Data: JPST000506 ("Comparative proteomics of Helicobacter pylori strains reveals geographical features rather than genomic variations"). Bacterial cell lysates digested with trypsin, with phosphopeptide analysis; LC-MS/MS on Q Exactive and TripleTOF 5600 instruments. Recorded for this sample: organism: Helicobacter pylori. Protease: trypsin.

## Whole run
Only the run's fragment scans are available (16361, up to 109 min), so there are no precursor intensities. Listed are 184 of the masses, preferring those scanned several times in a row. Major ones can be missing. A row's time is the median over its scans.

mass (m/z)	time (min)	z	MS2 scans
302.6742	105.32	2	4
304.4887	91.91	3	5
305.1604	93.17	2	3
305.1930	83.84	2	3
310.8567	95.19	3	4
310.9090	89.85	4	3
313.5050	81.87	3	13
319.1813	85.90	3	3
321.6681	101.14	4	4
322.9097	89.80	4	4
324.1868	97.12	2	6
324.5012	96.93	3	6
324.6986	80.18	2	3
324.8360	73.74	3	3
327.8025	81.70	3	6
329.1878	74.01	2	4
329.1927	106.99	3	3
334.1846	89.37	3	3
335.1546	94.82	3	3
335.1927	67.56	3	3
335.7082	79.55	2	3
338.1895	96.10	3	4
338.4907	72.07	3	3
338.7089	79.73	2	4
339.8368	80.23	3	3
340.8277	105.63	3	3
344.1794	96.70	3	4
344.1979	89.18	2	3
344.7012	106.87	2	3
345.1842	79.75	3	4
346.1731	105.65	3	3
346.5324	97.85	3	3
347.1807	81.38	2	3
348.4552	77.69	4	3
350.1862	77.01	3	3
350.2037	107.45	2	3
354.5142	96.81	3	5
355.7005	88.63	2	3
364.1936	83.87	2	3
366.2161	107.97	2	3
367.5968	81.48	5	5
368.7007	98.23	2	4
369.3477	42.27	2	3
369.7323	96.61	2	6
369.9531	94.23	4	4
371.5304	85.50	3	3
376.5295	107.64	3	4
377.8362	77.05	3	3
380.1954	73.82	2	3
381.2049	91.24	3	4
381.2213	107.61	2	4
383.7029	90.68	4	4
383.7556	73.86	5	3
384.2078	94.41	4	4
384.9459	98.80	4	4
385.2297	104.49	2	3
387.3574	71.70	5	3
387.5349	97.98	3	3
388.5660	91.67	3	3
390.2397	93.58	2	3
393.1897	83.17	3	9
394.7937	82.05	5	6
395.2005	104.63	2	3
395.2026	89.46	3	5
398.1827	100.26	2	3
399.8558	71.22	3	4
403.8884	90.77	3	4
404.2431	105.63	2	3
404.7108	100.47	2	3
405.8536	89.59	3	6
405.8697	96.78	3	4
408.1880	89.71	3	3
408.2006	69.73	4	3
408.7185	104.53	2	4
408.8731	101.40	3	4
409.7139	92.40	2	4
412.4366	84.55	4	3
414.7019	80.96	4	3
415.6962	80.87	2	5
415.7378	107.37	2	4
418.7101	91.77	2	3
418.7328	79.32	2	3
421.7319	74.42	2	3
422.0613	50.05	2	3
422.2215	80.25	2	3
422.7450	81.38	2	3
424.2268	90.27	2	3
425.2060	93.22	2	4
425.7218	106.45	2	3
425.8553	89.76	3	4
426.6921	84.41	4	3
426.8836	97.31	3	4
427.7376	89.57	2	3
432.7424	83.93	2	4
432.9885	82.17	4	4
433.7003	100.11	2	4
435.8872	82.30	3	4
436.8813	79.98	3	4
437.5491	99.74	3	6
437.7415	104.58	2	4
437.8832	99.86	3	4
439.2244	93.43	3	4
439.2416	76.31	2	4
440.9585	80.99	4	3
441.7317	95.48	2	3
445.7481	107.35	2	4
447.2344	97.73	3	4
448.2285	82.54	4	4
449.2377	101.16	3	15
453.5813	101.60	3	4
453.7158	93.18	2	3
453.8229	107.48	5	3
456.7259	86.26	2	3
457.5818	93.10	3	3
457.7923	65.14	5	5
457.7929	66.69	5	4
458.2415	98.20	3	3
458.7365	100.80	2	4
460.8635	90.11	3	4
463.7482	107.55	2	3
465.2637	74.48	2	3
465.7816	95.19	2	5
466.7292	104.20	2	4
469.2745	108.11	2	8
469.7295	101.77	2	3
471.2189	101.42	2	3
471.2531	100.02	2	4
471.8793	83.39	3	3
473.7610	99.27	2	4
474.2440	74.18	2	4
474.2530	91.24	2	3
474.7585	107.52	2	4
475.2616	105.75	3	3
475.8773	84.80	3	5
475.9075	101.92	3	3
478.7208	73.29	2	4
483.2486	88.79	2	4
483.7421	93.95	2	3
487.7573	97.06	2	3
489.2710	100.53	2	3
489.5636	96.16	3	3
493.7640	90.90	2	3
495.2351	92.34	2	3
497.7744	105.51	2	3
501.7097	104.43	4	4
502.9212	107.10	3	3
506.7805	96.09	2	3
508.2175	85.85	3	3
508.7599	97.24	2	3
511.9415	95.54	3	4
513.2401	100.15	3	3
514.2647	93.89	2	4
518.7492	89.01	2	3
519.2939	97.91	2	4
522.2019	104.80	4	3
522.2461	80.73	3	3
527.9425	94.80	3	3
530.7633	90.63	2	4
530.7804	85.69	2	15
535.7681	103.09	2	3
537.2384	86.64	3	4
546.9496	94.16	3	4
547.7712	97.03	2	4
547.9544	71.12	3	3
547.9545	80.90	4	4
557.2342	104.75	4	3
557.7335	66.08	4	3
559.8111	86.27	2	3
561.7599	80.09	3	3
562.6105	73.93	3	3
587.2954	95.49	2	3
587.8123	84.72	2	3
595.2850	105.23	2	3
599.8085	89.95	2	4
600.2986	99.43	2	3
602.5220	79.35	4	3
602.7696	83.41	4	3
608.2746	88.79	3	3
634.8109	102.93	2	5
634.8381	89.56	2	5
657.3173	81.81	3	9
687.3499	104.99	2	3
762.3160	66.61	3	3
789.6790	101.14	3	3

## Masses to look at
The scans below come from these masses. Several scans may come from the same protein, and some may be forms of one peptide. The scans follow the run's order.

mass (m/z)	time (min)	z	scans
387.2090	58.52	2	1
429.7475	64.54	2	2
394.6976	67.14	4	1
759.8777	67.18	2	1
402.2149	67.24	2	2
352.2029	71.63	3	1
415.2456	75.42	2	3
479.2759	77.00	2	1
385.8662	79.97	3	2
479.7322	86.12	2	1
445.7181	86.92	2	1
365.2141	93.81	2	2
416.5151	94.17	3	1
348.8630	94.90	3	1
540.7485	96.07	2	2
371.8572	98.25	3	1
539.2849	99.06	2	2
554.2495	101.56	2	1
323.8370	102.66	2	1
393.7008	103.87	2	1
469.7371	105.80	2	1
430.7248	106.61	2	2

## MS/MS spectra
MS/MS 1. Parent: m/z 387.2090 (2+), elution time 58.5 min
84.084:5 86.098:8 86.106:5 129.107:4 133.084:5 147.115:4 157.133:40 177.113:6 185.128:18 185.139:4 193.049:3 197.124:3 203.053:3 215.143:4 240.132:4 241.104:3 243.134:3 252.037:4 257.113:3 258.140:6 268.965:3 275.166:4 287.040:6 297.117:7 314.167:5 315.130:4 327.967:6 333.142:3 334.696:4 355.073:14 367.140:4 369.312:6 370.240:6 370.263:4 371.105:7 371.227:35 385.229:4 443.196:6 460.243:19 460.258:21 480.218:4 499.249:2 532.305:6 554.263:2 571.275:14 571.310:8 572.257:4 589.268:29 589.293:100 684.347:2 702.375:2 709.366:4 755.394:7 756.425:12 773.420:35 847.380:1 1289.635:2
Peak annotations: 147.115 [y1] | 275.166 [y2] | 460.258 [y4] | 589.293 [y5] | 702.375 [y6] | 185.128 [b2] | 314.167 [b3] | 499.249 [b5] | 258.140 [y2-NH3] | 571.275 [y5-H2O] | 572.257 [y5-NH3] | 157.133 [a2] | 243.134 [IE internal] | 297.117 [EGQ-H2O internal] | 315.130 [EGQ internal] | 86.098 [imm. L/I]
Rank 1: AIEGQQK
Match confidence: 95%
From: Large ribosomal subunit protein uL3 (rplC, P56031)

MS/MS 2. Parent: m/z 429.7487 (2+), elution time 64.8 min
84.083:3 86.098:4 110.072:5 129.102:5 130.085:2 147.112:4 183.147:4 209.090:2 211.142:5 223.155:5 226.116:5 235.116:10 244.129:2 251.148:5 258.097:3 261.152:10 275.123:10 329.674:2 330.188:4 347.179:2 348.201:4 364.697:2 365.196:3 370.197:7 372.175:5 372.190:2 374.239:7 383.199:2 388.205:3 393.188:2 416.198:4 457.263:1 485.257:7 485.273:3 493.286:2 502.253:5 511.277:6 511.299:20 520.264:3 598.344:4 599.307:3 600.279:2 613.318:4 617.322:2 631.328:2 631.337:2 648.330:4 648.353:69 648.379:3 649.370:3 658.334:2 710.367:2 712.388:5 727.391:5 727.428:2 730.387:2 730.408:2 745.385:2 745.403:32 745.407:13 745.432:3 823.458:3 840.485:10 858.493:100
Peak annotations: 147.112 [y1] | 261.152 [y2] | 374.239 [y3] | 511.299 [y4] | 648.353 [y5] | 745.407 [y6] | 211.142 [b2] | 348.201 [b3] | 485.257 [b4] | 598.344 [b5] | 712.388 [b6] | 129.102 [y1-H2O] | 130.085 [y1-NH3] | 244.129 [y2-NH3] | 493.286 [y4-H2O] | 631.328 [y5-NH3] | 364.697 [y6-NH3²⁺] | 330.188 [b3-H2O] | 183.147 [a2] | 457.263 [a4] | 858.493 [precursor] | 372.175 [PHH internal] | 388.205 [HHI internal] | 502.253 [HHIN internal] | 599.307 [PHHIN internal] | 86.098 [imm. L/I] | 110.072 [imm. H]
Rank 1: LPHHINK
Match confidence: 99%
From: Large ribosomal subunit protein bL32 (rpmF, P56054)

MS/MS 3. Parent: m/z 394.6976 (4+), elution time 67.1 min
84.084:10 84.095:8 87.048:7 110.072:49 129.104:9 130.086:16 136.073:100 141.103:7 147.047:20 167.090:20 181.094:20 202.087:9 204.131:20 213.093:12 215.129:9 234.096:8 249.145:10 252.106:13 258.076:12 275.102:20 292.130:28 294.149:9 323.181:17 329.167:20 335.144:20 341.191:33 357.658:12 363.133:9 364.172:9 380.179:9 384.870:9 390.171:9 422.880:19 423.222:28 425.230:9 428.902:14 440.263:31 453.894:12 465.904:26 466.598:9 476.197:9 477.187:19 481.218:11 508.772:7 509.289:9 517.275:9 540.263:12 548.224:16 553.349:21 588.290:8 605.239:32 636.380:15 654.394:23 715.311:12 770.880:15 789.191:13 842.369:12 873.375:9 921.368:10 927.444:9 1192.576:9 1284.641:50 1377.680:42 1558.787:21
Peak annotations: 341.191 [y2] | 440.263 [y3] | 553.349 [y4] | 654.394 [y5] | 517.275 [y9²⁺] | 1284.641 [y12] | 292.130 [b2] | 130.086 [y1-NH3] | 323.181 [y2-H2O] | 636.380 [y5-H2O] | 508.772 [y9-NH3²⁺] | 275.102 [b2-NH3] | 110.072 [imm. H] | 136.073 [imm. Y]
Rank 1: YQGGHNAGHTIVH(cam)K
Match confidence: 35%
From: Adenylosuccinate synthetase (purA, A0AAE7TS92), if the peptide is right

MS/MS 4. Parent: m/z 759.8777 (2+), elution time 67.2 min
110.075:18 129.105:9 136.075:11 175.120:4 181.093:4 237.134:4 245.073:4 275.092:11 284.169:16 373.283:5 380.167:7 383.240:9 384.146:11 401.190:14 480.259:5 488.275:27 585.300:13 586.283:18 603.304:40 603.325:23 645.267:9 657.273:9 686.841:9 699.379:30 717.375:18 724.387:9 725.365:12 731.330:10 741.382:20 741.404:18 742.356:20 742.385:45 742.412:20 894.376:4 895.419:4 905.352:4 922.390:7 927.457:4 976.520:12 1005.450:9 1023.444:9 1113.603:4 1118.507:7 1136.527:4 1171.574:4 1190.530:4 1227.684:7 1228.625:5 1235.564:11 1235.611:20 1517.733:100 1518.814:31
Peak annotations: 284.169 [y2] | 383.240 [y3] | 976.520 [y9] | 1113.603 [y10] | 657.273 [b6] | 922.390 [b9] | 1023.444 [b10] | 1136.527 [b11] | 1235.611 [b12] | 686.841 [b13²⁺] | 480.259 [y9-NH3²⁺] | 905.352 [b9-NH3] | 1118.507 [b11-H2O] | 136.075 [imm. Y]
Rank 1: YQGGHNAGHTIVHK
Match confidence: 99%
From: Adenylosuccinate synthetase (purA, A0AAE7TS92)

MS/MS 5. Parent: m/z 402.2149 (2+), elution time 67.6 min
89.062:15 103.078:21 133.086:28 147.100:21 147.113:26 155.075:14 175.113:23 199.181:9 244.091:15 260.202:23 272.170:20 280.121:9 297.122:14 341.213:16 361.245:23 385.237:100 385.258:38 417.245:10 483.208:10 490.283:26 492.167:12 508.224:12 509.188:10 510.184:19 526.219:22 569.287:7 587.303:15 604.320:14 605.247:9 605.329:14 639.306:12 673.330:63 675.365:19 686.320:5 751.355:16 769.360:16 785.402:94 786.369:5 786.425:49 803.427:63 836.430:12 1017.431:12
Peak annotations: 147.113 [y1] | 260.202 [y2] | 361.245 [y3] | 490.283 [y4] | 604.320 [y5] | 675.365 [y6] | 587.303 [y5-NH3] | 297.122 [b3-NH3] | 526.219 [b5-H2O] | 639.306 [b6-H2O] | 803.427 [precursor]
Rank 1: QANETLK
Match confidence: 99%
From: Small ribosomal subunit protein uS2 (rpsB, P56009)

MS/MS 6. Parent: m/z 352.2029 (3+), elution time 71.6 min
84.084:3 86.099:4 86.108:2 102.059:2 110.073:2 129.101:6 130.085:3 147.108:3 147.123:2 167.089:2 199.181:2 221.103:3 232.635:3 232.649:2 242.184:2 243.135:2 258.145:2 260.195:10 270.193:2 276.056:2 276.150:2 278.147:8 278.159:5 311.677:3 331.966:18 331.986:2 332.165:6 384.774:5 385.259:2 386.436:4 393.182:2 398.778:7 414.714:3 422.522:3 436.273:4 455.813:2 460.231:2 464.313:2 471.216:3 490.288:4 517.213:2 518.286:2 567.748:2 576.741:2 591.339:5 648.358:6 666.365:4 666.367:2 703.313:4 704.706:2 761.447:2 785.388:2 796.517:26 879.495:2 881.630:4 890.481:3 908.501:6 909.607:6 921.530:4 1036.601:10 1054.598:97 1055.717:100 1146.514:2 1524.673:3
Peak annotations: 276.150 [y2] | 490.288 [y4] | 591.339 [y5] | 270.193 [b2] | 232.635 [b3²⁺] | 666.367 [b5] | 908.501 [b7] | 129.101 [y1-H2O] | 130.085 [y1-NH3] | 258.145 [y2-H2O] | 648.358 [b5-H2O] | 761.447 [b6-H2O] | 890.481 [b7-H2O] | 436.273 [a3] | 1054.598 [precursor] | 86.099 [imm. L/I] | 110.073 [imm. H]
Rank 1: RLH(cam)TTIEK
Match confidence: 40%
From: ATP-dependent protease ATPase subunit HslU (hslU, O25254), if the peptide is right

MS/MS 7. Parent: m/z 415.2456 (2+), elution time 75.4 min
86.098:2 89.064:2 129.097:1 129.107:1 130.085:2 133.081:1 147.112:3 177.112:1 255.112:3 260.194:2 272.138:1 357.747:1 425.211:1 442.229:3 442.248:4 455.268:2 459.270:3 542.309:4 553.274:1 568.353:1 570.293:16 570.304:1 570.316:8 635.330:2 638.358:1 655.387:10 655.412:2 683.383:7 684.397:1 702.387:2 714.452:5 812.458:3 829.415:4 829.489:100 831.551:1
Peak annotations: 147.112 [y1] | 260.194 [y2] | 714.452 [y6] | 272.138 [b2] | 442.248 [b4] | 570.304 [b5] | 683.383 [b6] | 130.085 [y1-NH3] | 255.112 [b2-NH3] | 425.211 [b4-NH3] | 553.274 [b5-NH3] | 655.387 [a6] | 829.489 [precursor] | 86.098 [imm. L/I]
Rank 1: DRVAQIK
Match confidence: 98%
From: Chaperonin GroEL (groEL, P42383)

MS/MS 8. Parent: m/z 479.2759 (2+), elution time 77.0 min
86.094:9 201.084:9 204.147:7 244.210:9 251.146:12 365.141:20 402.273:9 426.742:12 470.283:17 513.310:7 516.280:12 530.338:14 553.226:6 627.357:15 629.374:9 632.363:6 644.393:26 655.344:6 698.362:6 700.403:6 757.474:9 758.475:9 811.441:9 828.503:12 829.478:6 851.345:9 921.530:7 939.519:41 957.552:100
Peak annotations: 530.338 [y4] | 644.393 [y5] | 757.474 [y6] | 828.503 [y7] | 201.084 [b2] | 655.344 [b6] | 811.441 [b7] | 513.310 [y4-NH3] | 627.357 [y5-NH3] | 957.552 [precursor] | 86.094 [imm. L/I]
Rank 1: EALNQVRK
Match confidence: 99%
From: MnmA/TRMU family protein (HG562_00080, A0AAE7P5P1)

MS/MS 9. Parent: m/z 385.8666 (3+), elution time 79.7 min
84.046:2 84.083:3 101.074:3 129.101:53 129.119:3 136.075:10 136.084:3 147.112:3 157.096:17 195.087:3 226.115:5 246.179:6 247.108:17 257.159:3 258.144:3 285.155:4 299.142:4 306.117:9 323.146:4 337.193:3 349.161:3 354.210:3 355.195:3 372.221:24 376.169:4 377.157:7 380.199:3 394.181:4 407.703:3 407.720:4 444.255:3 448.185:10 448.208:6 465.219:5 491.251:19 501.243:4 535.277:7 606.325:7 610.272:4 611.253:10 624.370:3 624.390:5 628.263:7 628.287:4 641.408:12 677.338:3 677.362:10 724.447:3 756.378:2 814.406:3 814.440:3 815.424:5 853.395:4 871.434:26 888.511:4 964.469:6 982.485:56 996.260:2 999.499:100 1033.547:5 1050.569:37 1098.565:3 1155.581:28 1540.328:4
Peak annotations: 147.112 [y1] | 372.221 [y3] | 606.325 [y5] | 677.362 [y6] | 814.406 [y7] | 407.720 [y7²⁺] | 871.434 [y8] | 999.499 [y9] | 1098.565 [y10] | 157.096 [b2] | 285.155 [b3] | 258.144 [y2-NH3] | 354.210 [y3-H2O] | 355.195 [y3-NH3] | 982.485 [y9-NH3] | 129.101 [a2] | 257.159 [a3] | 380.199 [precursor-NH3³⁺] | 1155.581 [precursor] | 195.087 [GH internal] | 323.146 [QGH internal] | 394.181 [QGHA internal] | 136.075 [imm. Y]
Rank 1: GVQGHAAYPQK
Match confidence: 99%
From: a variant or close relative of Succinyl-diaminopimelate desuccinylase (dapE, O25002)

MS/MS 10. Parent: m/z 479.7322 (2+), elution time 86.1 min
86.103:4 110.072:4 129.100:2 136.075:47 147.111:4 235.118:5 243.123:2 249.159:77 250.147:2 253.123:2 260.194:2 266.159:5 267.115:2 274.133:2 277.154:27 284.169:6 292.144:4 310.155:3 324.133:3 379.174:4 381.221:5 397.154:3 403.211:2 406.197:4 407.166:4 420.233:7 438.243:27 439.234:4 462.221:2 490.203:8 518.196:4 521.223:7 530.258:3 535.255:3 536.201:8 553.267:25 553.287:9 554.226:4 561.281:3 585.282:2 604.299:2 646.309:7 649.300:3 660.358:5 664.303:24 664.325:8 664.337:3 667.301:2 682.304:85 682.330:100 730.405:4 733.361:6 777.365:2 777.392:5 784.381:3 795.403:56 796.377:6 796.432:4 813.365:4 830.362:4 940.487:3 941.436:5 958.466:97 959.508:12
Peak annotations: 147.111 [y1] | 284.169 [y2] | 381.221 [y3] | 438.243 [y4] | 553.267 [y5] | 682.304 [y6] | 795.403 [y7] | 277.154 [b2] | 406.197 [b3] | 521.223 [b4] | 129.100 [y1-H2O] | 266.159 [y2-H2O] | 420.233 [y4-H2O] | 535.255 [y5-H2O] | 664.303 [y6-H2O] | 777.392 [y7-H2O] | 249.159 [a2] | 235.118 [PH internal] | 407.166 [DGPH internal] | 110.072 [imm. H] | 136.075 [imm. Y]
Rank 1: YLEDGPHK
Match confidence: 99%
From: Lon protease (lon, A0A6F8EKQ1)

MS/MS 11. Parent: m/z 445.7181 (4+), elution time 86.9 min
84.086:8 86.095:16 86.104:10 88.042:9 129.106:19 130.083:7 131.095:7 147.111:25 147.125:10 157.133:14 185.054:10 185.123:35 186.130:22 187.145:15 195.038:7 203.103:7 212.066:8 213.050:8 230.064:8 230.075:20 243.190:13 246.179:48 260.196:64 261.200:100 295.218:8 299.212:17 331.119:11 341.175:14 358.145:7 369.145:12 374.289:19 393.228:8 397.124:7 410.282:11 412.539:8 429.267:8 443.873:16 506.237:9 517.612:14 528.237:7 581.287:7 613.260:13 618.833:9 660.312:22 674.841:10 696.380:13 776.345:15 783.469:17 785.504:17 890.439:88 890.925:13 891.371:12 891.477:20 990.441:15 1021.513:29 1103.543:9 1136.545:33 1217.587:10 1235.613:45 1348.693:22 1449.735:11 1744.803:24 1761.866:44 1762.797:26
Peak annotations: 147.111 [y1] | 246.179 [y2] | 1021.513 [y9] | 341.175 [y9³⁺] | 1136.545 [y10] | 1235.613 [y11] | 412.539 [y11³⁺] | 1348.693 [y12] | 674.841 [y12²⁺] | 1449.735 [y13] | 230.075 [b2] | 331.119 [b3] | 130.083 [y1-NH3] | 1217.587 [y11-H2O] | 212.066 [b2-H2O] | 213.050 [b2-NH3] | 528.237 [b5-NH3] | 86.095 [imm. L/I]
Rank 1: DNTTIVDGKGH(cam)SHDVK
Match confidence: 25%
Competing matches: DNTTIVDGKGHSH(cam)DVK 25%; DNTTIVDGK(cam)GHSHDVK 10%; DNTTIVDGKGHSHD(cam)VK 5%
The fragments leave the site open.
From: Chaperonin GroEL (groEL, P42383), if the peptide is right

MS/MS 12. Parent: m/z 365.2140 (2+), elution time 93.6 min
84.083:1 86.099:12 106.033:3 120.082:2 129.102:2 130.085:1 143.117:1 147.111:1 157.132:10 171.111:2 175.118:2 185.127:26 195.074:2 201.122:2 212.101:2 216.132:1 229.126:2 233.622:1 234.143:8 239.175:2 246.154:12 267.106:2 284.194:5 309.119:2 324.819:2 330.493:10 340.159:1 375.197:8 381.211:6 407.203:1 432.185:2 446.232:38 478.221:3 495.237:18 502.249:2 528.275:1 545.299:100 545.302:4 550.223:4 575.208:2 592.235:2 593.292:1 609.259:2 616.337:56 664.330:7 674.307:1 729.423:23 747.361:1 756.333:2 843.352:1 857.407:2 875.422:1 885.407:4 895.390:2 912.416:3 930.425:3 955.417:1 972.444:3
Peak annotations: 175.118 [y1] | 246.154 [y2] | 375.197 [y3] | 446.232 [y4] | 545.302 [y5] | 616.337 [y6] | 185.127 [b2] | 284.194 [b3] | 229.126 [y2-NH3] | 528.275 [y5-NH3] | 157.132 [a2] | 729.423 [precursor] | 143.117 [AV-CO internal] | 171.111 [AV internal]
Rank 1: IAVAEAR
Match confidence: 99%
From: Small ribosomal subunit protein uS2 (rpsB, P56009)

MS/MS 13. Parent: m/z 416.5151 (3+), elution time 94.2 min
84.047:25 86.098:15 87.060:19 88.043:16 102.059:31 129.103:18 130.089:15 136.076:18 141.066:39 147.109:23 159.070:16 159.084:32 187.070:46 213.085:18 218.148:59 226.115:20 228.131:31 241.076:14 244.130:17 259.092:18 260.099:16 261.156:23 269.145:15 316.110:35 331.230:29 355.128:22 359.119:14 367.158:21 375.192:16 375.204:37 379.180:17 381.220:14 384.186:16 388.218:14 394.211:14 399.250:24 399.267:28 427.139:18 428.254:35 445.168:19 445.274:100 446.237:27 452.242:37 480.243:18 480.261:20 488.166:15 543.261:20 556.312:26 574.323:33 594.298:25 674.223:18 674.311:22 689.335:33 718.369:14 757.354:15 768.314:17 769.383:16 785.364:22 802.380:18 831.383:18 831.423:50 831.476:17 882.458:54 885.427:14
Peak annotations: 147.109 [y1] | 218.148 [y2] | 331.230 [y3] | 445.274 [y4] | 574.323 [y5] | 689.335 [y6] | 187.070 [b2] | 316.110 [b3] | 674.223 [b6] | 130.089 [y1-NH3] | 428.254 [y4-NH3] | 556.312 [y5-H2O] | 785.364 [y7-H2O] | 427.139 [b4-H2O] | 359.119 [END internal] | 86.098 [imm. L/I]
Rank 1: GEEENDENLAK
Match confidence: 99%
From: Phosphoglycerate kinase (pgk, P56154)

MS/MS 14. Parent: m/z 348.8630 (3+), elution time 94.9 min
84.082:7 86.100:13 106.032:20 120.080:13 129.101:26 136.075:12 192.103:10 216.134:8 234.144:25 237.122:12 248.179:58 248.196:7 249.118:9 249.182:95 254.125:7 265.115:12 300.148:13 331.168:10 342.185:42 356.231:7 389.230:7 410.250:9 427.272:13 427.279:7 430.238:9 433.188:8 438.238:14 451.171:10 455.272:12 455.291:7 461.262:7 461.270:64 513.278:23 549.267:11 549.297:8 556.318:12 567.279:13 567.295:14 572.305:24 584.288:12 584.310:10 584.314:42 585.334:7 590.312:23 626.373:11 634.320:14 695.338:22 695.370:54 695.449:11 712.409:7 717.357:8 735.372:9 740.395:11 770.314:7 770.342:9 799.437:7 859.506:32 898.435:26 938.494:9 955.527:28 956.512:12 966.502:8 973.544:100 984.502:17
Peak annotations: 234.144 [y2] | 461.270 [y4] | 590.312 [y5] | 859.506 [y7] | 973.544 [y8] | 342.185 [b3] | 455.272 [b4] | 584.314 [b5] | 129.101 [y1-H2O] | 216.134 [y2-H2O] | 572.305 [y5-H2O] | 955.527 [y8-H2O] | 956.512 [y8-NH3] | 438.238 [b4-NH3] | 567.295 [b5-NH3] | 427.279 [a4] | 556.318 [a5] | 513.278 [NRLE internal]
Rank 1: ANRLEINSK
Match confidence: 99%
From: Restriction endonuclease (HG562_01820, A0AAE7PLY7)

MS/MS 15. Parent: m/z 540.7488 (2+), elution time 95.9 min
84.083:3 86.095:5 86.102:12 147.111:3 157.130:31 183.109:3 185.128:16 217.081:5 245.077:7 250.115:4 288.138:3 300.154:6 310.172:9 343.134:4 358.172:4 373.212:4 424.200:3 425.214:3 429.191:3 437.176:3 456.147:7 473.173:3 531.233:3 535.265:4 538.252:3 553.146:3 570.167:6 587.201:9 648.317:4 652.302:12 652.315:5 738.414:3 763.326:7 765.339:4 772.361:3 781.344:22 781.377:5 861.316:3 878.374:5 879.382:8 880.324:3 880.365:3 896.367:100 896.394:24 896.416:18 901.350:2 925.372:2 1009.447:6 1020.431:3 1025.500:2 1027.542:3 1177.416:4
Peak annotations: 147.111 [y1] | 310.172 [y2] | 538.252 [y4] | 652.302 [y5] | 781.344 [y6] | 896.367 [y7] | 1009.447 [y8] | 185.128 [b2] | 300.154 [b3] | 429.191 [b4] | 763.326 [y6-H2O] | 878.374 [y7-H2O] | 157.130 [a2] | 343.134 [NNN internal] | 86.095 [imm. L/I]
Rank 1: ALDENNNYK
Match confidence: 99%
From: Tetratricopeptide repeat protein (F7218_03780, A0A7K1NZZ4)

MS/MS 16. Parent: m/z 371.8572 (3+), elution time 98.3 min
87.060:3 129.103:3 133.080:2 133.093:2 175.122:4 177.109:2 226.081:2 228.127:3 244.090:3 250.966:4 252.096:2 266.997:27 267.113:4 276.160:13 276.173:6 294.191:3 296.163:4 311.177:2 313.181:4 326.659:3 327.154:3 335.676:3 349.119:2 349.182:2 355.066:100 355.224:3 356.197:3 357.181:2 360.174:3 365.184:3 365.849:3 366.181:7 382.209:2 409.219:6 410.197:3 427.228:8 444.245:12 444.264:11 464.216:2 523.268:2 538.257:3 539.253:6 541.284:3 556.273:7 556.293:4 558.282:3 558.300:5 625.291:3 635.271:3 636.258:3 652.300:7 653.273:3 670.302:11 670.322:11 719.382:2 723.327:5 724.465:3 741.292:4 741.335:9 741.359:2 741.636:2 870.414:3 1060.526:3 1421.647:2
Peak annotations: 175.122 [y1] | 444.264 [y4] | 558.300 [y5] | 313.181 [b3] | 427.228 [b4] | 556.273 [b5] | 670.322 [b6] | 741.359 [b7] | 356.197 [y3-NH3] | 296.163 [b3-NH3] | 409.219 [b4-H2O] | 410.197 [b4-NH3] | 538.257 [b5-H2O] | 539.253 [b5-NH3] | 652.300 [b6-H2O] | 365.849 [precursor-H2O³⁺] | 366.181 [precursor-NH3³⁺] | 357.181 [LNE internal]
Rank 1: QALNENAPTR
Match confidence: 99%
From: Phosphoglycerate kinase (pgk, P56154)

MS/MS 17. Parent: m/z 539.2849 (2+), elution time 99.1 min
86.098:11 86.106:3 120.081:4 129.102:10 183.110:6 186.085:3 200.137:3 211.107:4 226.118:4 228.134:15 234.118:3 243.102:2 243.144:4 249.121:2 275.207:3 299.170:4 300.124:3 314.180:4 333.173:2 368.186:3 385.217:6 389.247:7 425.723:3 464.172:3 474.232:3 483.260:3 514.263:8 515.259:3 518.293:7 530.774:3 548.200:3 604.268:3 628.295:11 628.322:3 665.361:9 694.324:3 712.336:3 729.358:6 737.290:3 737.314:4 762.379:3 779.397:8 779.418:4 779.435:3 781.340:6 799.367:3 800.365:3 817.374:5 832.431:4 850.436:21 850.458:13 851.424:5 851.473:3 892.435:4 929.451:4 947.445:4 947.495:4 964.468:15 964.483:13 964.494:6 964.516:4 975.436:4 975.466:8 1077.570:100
Peak annotations: 275.207 [y2] | 389.247 [y3] | 518.293 [y4] | 665.361 [y5] | 779.397 [y6] | 850.436 [y7] | 425.723 [y7²⁺] | 964.483 [y8] | 228.134 [b2] | 299.170 [b3] | 129.102 [y1-H2O] | 762.379 [y6-NH3] | 832.431 [y7-H2O] | 947.445 [y8-NH3] | 474.232 [y8-NH3²⁺] | 211.107 [b2-NH3] | 200.137 [a2] | 530.774 [precursor-NH3²⁺] | 1077.570 [precursor] | 86.098 [imm. L/I] | 120.081 [imm. F]
Rank 1: INANFENKK
Match confidence: 99%
From: a variant or close relative of Probable chromosome-partitioning protein ParB (parB, O25758)

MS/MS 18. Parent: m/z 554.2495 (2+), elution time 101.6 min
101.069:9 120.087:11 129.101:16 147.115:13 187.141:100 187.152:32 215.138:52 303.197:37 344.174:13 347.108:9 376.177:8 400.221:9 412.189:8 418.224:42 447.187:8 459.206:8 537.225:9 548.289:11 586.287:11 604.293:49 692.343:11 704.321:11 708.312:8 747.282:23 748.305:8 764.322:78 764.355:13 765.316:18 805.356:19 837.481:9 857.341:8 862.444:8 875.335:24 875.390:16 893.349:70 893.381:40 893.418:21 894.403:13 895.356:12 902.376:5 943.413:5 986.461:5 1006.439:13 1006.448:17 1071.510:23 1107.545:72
Peak annotations: 147.115 [y1] | 418.224 [y4] | 604.293 [y6] | 764.322 [y7] | 447.187 [y8²⁺] | 1006.448 [y9] | 215.138 [b2] | 129.101 [y1-H2O] | 400.221 [y4-H2O] | 586.287 [y6-H2O] | 187.141 [a2]
Rank 1: TLEC(cam)GEN(deam)GVK
Match confidence: 98%
From: Succinyl-diaminopimelate desuccinylase (dapE, O25002)

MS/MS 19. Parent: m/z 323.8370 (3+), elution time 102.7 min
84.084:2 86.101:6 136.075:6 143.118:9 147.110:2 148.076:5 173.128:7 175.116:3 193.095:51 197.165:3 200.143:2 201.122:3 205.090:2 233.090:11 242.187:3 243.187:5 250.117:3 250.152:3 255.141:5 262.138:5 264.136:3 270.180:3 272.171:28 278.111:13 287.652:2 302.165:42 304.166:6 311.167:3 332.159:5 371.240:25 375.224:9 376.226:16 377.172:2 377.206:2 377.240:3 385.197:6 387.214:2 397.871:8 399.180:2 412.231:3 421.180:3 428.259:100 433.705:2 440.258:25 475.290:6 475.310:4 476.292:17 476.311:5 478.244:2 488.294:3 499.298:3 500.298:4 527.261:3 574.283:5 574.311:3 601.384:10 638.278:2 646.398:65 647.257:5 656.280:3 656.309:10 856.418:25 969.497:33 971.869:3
Peak annotations: 147.110 [y1] | 412.231 [y3] | 527.261 [y4] | 264.136 [y4²⁺] | 656.309 [y5] | 385.197 [y6²⁺] | 856.418 [y7] | 201.122 [b2] | 638.278 [y5-H2O] | 173.128 [a2] | 969.497 [precursor]
Rank 1: LSLEDHQK
Match confidence: 90%
From: Tetratricopeptide repeat protein (F7218_03780, A0A7K1NZZ4)

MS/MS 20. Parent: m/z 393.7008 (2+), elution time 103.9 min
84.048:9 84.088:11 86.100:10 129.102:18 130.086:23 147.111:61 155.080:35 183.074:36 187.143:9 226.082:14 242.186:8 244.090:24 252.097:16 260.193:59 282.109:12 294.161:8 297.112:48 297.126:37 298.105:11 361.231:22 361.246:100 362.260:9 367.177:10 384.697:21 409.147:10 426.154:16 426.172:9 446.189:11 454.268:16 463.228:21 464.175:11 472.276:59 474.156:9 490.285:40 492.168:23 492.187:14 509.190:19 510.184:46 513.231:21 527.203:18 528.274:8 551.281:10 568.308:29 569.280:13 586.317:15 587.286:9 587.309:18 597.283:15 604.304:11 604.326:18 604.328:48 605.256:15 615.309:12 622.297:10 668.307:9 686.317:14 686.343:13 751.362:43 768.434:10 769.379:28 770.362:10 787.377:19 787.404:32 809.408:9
Compared with scan 5, the neutral mass is about 17.03 Da lighter. Recurring here: scan 5's y1, y3, y4 and y5.
Peak annotations: 147.111 [y1] | 260.193 [y2] | 361.246 [y3] | 490.285 [y4] | 604.328 [y5] | 183.074 [b2] | 297.112 [b3] | 426.154 [b4] | 527.203 [b5] | 129.102 [y1-H2O] | 130.086 [y1-NH3] | 472.276 [y4-H2O] | 586.317 [y5-H2O] | 587.309 [y5-NH3] | 294.161 [y5-NH3²⁺] | 509.190 [b5-H2O] | 510.184 [b5-NH3] | 155.080 [a2] | 384.697 [precursor-H2O²⁺] | 244.090 [NE internal]
Rank 1: (pyro)-QANETLK
Match confidence: 99%
From: Small ribosomal subunit protein uS2 (rpsB, P56009)

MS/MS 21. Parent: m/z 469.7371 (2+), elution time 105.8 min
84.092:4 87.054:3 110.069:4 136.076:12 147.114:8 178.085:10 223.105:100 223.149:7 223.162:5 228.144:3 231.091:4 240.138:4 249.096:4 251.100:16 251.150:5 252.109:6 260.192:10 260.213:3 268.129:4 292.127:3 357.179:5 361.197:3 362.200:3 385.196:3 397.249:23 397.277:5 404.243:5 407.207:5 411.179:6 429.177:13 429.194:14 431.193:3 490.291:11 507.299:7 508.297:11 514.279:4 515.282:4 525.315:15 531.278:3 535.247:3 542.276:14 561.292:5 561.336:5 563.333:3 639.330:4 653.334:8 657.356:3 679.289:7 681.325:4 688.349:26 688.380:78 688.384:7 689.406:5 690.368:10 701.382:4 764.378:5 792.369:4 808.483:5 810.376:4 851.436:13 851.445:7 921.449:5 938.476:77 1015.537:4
Peak annotations: 147.114 [y1] | 260.192 [y2] | 397.249 [y3] | 525.315 [y4] | 688.380 [y5] | 851.445 [y6] | 251.100 [b2] | 679.289 [b5] | 792.369 [b6] | 508.297 [y4-NH3] | 223.105 [a2] | 764.378 [a6] | 938.476 [precursor] | 251.150 [HL internal] | 542.276 [YQHL internal] | 110.069 [imm. H] | 136.076 [imm. Y]
Rank 1: SYYQHLK
Match confidence: 99%
From: UDP-N-acetylmuramoyl-L-alanyl-D-glutamate--2,6-diaminopimelate ligase (murE, O26027)

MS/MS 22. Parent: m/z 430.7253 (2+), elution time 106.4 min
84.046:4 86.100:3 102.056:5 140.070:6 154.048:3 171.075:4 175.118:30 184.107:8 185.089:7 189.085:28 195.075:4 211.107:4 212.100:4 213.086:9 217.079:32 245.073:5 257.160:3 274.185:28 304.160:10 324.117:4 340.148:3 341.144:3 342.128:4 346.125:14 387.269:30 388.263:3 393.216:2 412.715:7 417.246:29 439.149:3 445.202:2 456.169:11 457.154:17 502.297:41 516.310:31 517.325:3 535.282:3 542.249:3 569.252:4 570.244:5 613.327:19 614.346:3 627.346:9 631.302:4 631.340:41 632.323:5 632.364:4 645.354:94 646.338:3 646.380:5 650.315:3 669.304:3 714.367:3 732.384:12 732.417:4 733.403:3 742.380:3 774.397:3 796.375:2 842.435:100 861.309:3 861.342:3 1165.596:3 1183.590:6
Peak annotations: 175.118 [y1] | 274.185 [y2] | 387.269 [y3] | 502.297 [y4] | 631.340 [y5] | 732.384 [y6] | 257.160 [y2-NH3] | 613.327 [y5-H2O] | 714.367 [y6-H2O] | 212.100 [b2-H2O] | 213.086 [b2-NH3] | 341.144 [b3-H2O] | 342.128 [b3-NH3] | 456.169 [b4-H2O] | 457.154 [b4-NH3] | 569.252 [b5-H2O] | 570.244 [b5-NH3] | 669.304 [b6-NH3] | 346.125 [TED internal]
Rank 1: QTEDLVR
Match confidence: 99%
From: a variant or close relative of Probable chromosome-partitioning protein ParB (parB, O25758)

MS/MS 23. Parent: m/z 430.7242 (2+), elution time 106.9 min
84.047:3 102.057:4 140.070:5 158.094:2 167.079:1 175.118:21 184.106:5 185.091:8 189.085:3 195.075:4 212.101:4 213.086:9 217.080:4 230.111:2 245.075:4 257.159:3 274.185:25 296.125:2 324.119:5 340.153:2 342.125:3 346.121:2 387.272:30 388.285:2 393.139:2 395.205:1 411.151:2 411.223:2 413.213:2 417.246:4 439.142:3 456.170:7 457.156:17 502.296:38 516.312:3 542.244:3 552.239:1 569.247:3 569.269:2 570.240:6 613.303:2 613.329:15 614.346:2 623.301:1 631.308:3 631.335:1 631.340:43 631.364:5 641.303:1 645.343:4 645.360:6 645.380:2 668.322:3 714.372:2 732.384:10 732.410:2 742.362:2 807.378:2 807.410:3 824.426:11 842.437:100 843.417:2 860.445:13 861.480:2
The same precursor as scan 22 and at about the same time. The peaks in common include that scan's y1, y2, y3, y4, y5 and y6.
Peak annotations: 175.118 [y1] | 274.185 [y2] | 387.272 [y3] | 502.296 [y4] | 631.340 [y5] | 732.384 [y6] | 230.111 [b2] | 158.094 [y1-NH3] | 257.159 [y2-NH3] | 613.329 [y5-H2O] | 714.372 [y6-H2O] | 212.101 [b2-H2O] | 213.086 [b2-NH3] | 342.125 [b3-NH3] | 456.170 [b4-H2O] | 457.156 [b4-NH3] | 569.247 [b5-H2O] | 570.240 [b5-NH3] | 668.322 [b6-H2O] | 860.445 [precursor] | 217.080 [ED-CO internal] | 245.075 [ED internal] | 346.121 [TED internal]
Rank 1: QTEDLVR
Match confidence: 99%
From: a variant or close relative of Probable chromosome-partitioning protein ParB (parB, O25758)

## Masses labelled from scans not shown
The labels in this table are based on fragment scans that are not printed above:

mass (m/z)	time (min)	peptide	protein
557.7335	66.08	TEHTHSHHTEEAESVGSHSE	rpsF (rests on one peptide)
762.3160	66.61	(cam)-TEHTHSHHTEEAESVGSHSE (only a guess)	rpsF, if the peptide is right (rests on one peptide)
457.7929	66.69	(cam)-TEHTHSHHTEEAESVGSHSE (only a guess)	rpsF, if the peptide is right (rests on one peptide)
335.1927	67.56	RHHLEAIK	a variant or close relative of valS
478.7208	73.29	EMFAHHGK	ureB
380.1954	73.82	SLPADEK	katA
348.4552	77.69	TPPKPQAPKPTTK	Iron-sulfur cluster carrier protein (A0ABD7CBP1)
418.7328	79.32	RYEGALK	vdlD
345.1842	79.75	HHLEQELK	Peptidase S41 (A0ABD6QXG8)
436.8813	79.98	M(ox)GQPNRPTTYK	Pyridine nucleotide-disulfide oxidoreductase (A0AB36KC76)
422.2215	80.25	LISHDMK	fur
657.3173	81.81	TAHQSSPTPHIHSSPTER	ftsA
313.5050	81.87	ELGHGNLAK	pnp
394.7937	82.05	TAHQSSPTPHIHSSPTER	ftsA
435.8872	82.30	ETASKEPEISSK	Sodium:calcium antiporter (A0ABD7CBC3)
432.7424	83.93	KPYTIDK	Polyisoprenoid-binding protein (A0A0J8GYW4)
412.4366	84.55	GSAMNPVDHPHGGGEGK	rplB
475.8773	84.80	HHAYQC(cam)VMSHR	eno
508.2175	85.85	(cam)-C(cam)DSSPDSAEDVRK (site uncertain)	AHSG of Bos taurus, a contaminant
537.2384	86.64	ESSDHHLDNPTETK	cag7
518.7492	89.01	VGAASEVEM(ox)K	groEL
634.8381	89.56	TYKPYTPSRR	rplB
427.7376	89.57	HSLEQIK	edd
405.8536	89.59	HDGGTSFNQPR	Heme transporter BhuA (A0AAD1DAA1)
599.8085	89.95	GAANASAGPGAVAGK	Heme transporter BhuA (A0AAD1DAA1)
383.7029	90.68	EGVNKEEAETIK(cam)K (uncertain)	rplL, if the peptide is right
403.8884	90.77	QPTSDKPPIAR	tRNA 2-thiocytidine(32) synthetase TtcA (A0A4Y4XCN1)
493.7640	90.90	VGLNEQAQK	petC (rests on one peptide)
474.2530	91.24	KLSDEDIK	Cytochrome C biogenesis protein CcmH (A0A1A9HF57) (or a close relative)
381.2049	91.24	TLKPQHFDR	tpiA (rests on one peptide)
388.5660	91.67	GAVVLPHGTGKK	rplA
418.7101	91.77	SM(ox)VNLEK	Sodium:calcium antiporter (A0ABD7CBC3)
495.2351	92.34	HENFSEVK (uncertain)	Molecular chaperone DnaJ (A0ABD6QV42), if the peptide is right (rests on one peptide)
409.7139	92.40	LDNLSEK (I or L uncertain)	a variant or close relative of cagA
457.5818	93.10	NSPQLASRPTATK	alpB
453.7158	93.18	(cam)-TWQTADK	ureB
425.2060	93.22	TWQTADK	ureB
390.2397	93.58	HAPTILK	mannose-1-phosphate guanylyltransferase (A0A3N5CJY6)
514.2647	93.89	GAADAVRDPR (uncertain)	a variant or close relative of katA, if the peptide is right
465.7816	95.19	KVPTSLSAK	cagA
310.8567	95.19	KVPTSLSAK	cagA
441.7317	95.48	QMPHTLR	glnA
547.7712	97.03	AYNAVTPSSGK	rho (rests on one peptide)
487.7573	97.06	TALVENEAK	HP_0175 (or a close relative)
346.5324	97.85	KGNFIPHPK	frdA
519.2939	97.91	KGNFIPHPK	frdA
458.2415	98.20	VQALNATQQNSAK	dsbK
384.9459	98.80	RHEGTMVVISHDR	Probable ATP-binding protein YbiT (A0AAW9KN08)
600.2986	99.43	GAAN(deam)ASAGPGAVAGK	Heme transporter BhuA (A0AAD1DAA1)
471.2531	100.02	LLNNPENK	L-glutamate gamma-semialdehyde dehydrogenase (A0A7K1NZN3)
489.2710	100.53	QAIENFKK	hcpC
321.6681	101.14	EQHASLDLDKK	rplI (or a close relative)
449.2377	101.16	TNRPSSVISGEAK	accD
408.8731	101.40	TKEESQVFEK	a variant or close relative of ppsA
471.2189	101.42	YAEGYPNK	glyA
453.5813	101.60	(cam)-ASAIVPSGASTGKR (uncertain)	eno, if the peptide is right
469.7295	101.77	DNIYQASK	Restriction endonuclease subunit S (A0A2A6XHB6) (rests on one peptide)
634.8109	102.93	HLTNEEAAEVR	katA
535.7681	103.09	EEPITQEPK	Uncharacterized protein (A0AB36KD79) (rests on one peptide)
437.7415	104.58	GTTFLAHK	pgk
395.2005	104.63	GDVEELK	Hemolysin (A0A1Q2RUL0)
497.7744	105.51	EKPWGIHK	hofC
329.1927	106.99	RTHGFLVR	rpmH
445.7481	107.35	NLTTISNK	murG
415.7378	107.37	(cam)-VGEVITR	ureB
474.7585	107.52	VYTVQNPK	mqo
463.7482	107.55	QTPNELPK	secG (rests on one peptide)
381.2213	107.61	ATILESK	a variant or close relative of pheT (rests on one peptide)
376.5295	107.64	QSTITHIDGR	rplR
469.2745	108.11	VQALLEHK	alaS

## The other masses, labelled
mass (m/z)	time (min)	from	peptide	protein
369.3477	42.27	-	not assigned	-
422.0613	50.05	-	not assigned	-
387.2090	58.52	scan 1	AIEGQQK	rplC
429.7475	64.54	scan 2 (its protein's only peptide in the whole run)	LPHHINK	rpmF (rests on one peptide)
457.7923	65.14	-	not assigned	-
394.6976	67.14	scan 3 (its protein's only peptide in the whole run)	YQGGHNAGHTIVH(cam)K (only a guess)	purA, if the peptide is right (rests on one peptide)
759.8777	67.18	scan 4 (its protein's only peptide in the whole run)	YQGGHNAGHTIVHK	purA (rests on one peptide)
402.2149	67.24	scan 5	QANETLK	rpsB
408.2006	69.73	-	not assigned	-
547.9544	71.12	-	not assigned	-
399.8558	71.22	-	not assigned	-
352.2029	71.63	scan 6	RLH(cam)TTIEK (only a guess)	hslU, if the peptide is right
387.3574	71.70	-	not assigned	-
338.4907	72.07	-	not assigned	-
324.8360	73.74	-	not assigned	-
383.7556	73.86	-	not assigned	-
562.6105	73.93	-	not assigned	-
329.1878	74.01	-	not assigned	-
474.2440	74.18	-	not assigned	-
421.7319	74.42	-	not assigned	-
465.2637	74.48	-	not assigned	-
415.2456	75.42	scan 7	DRVAQIK	groEL
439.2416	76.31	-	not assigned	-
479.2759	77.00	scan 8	EALNQVRK	MnmA/TRMU family protein (A0AAE7P5P1)
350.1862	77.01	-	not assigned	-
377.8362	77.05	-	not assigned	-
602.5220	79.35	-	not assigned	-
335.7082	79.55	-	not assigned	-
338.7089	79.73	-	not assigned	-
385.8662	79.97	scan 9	GVQGHAAYPQK	a variant or close relative of dapE
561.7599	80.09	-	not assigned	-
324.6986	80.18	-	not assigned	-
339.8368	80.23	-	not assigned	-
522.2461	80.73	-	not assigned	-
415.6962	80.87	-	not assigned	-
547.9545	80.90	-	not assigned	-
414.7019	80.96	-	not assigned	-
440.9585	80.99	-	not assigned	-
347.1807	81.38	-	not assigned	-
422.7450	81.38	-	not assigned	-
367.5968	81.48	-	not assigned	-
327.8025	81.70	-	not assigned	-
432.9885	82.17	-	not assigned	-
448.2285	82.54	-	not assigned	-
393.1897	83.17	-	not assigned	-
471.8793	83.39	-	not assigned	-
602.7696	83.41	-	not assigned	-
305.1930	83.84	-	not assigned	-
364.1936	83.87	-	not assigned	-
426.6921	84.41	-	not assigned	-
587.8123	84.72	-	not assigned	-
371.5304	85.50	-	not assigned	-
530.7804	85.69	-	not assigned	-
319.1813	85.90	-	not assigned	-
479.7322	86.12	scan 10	YLEDGPHK	lon
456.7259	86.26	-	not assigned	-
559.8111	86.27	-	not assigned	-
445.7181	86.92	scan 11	DNTTIVDGKGH(cam)SHDVK (only a guess)	groEL, if the peptide is right
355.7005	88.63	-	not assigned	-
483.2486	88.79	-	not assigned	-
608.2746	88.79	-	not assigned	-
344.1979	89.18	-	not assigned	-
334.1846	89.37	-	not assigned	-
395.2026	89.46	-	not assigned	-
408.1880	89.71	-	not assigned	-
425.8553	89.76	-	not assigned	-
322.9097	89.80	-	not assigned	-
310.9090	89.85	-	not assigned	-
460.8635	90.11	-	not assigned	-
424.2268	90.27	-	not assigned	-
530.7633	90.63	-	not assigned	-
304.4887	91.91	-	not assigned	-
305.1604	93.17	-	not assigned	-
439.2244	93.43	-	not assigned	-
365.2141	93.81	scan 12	IAVAEAR	rpsB
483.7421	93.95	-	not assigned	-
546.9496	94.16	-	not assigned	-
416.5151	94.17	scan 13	GEEENDENLAK	pgk
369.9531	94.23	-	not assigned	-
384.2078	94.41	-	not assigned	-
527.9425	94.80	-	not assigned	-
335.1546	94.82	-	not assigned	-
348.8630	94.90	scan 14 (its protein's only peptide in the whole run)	ANRLEINSK	Restriction endonuclease (A0AAE7PLY7) (rests on one peptide)
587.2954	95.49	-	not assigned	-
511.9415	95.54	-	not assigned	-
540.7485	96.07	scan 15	ALDENNNYK	Tetratricopeptide repeat protein (A0A7K1NZZ4)
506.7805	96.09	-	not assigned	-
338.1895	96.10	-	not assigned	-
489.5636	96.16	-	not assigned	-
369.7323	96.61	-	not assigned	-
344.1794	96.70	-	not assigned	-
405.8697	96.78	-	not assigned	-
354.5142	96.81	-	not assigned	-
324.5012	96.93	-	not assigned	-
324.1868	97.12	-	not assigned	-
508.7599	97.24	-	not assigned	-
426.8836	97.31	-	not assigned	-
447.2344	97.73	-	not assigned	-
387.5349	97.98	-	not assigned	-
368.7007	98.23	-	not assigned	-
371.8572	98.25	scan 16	QALNENAPTR	pgk
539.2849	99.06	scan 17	INANFENKK	a variant or close relative of parB
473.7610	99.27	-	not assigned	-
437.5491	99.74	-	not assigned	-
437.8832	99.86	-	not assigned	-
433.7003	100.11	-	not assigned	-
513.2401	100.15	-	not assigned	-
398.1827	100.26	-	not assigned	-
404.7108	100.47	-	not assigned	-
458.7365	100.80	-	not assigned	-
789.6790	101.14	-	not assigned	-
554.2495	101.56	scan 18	TLEC(cam)GEN(deam)GVK	dapE
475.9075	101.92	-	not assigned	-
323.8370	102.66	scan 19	LSLEDHQK	Tetratricopeptide repeat protein (A0A7K1NZZ4)
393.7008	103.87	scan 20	(pyro)-QANETLK	rpsB
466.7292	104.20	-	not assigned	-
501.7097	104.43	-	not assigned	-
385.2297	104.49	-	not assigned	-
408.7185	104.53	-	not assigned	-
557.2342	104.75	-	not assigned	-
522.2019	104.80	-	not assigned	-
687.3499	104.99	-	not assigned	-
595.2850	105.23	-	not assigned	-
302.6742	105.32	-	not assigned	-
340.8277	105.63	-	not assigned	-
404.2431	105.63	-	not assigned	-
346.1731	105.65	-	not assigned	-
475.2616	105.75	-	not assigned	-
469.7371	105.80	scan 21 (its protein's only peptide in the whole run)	SYYQHLK	murE (rests on one peptide)
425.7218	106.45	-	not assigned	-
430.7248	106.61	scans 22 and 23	QTEDLVR	a variant or close relative of parB
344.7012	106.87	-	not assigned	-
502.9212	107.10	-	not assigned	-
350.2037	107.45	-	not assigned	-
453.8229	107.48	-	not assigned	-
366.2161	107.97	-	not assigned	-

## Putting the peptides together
- Scans 5, 12 and 20: 2 peptides of Small ribosomal subunit protein uS2 (rpsB, P56009). These scans cover residues 73-79 and 169-175 of its 264 residues.
- Scans 9 and 18: 2 peptides of Succinyl-diaminopimelate desuccinylase (dapE, O25002) or of its close relatives.
- Scans 13 and 16: 2 peptides of Phosphoglycerate kinase (pgk, P56154). These scans cover residues 108-117 and 129-139 of its 402 residues.
- Scans 15 and 19: 2 peptides of Tetratricopeptide repeat protein (F7218_03780, A0A7K1NZZ4). These scans cover residues 280-288 and 743-750 of its 803 residues.
- Scans 17, 22 and 23: 2 peptides of Probable chromosome-partitioning protein ParB (parB, O25758) or of its close relatives.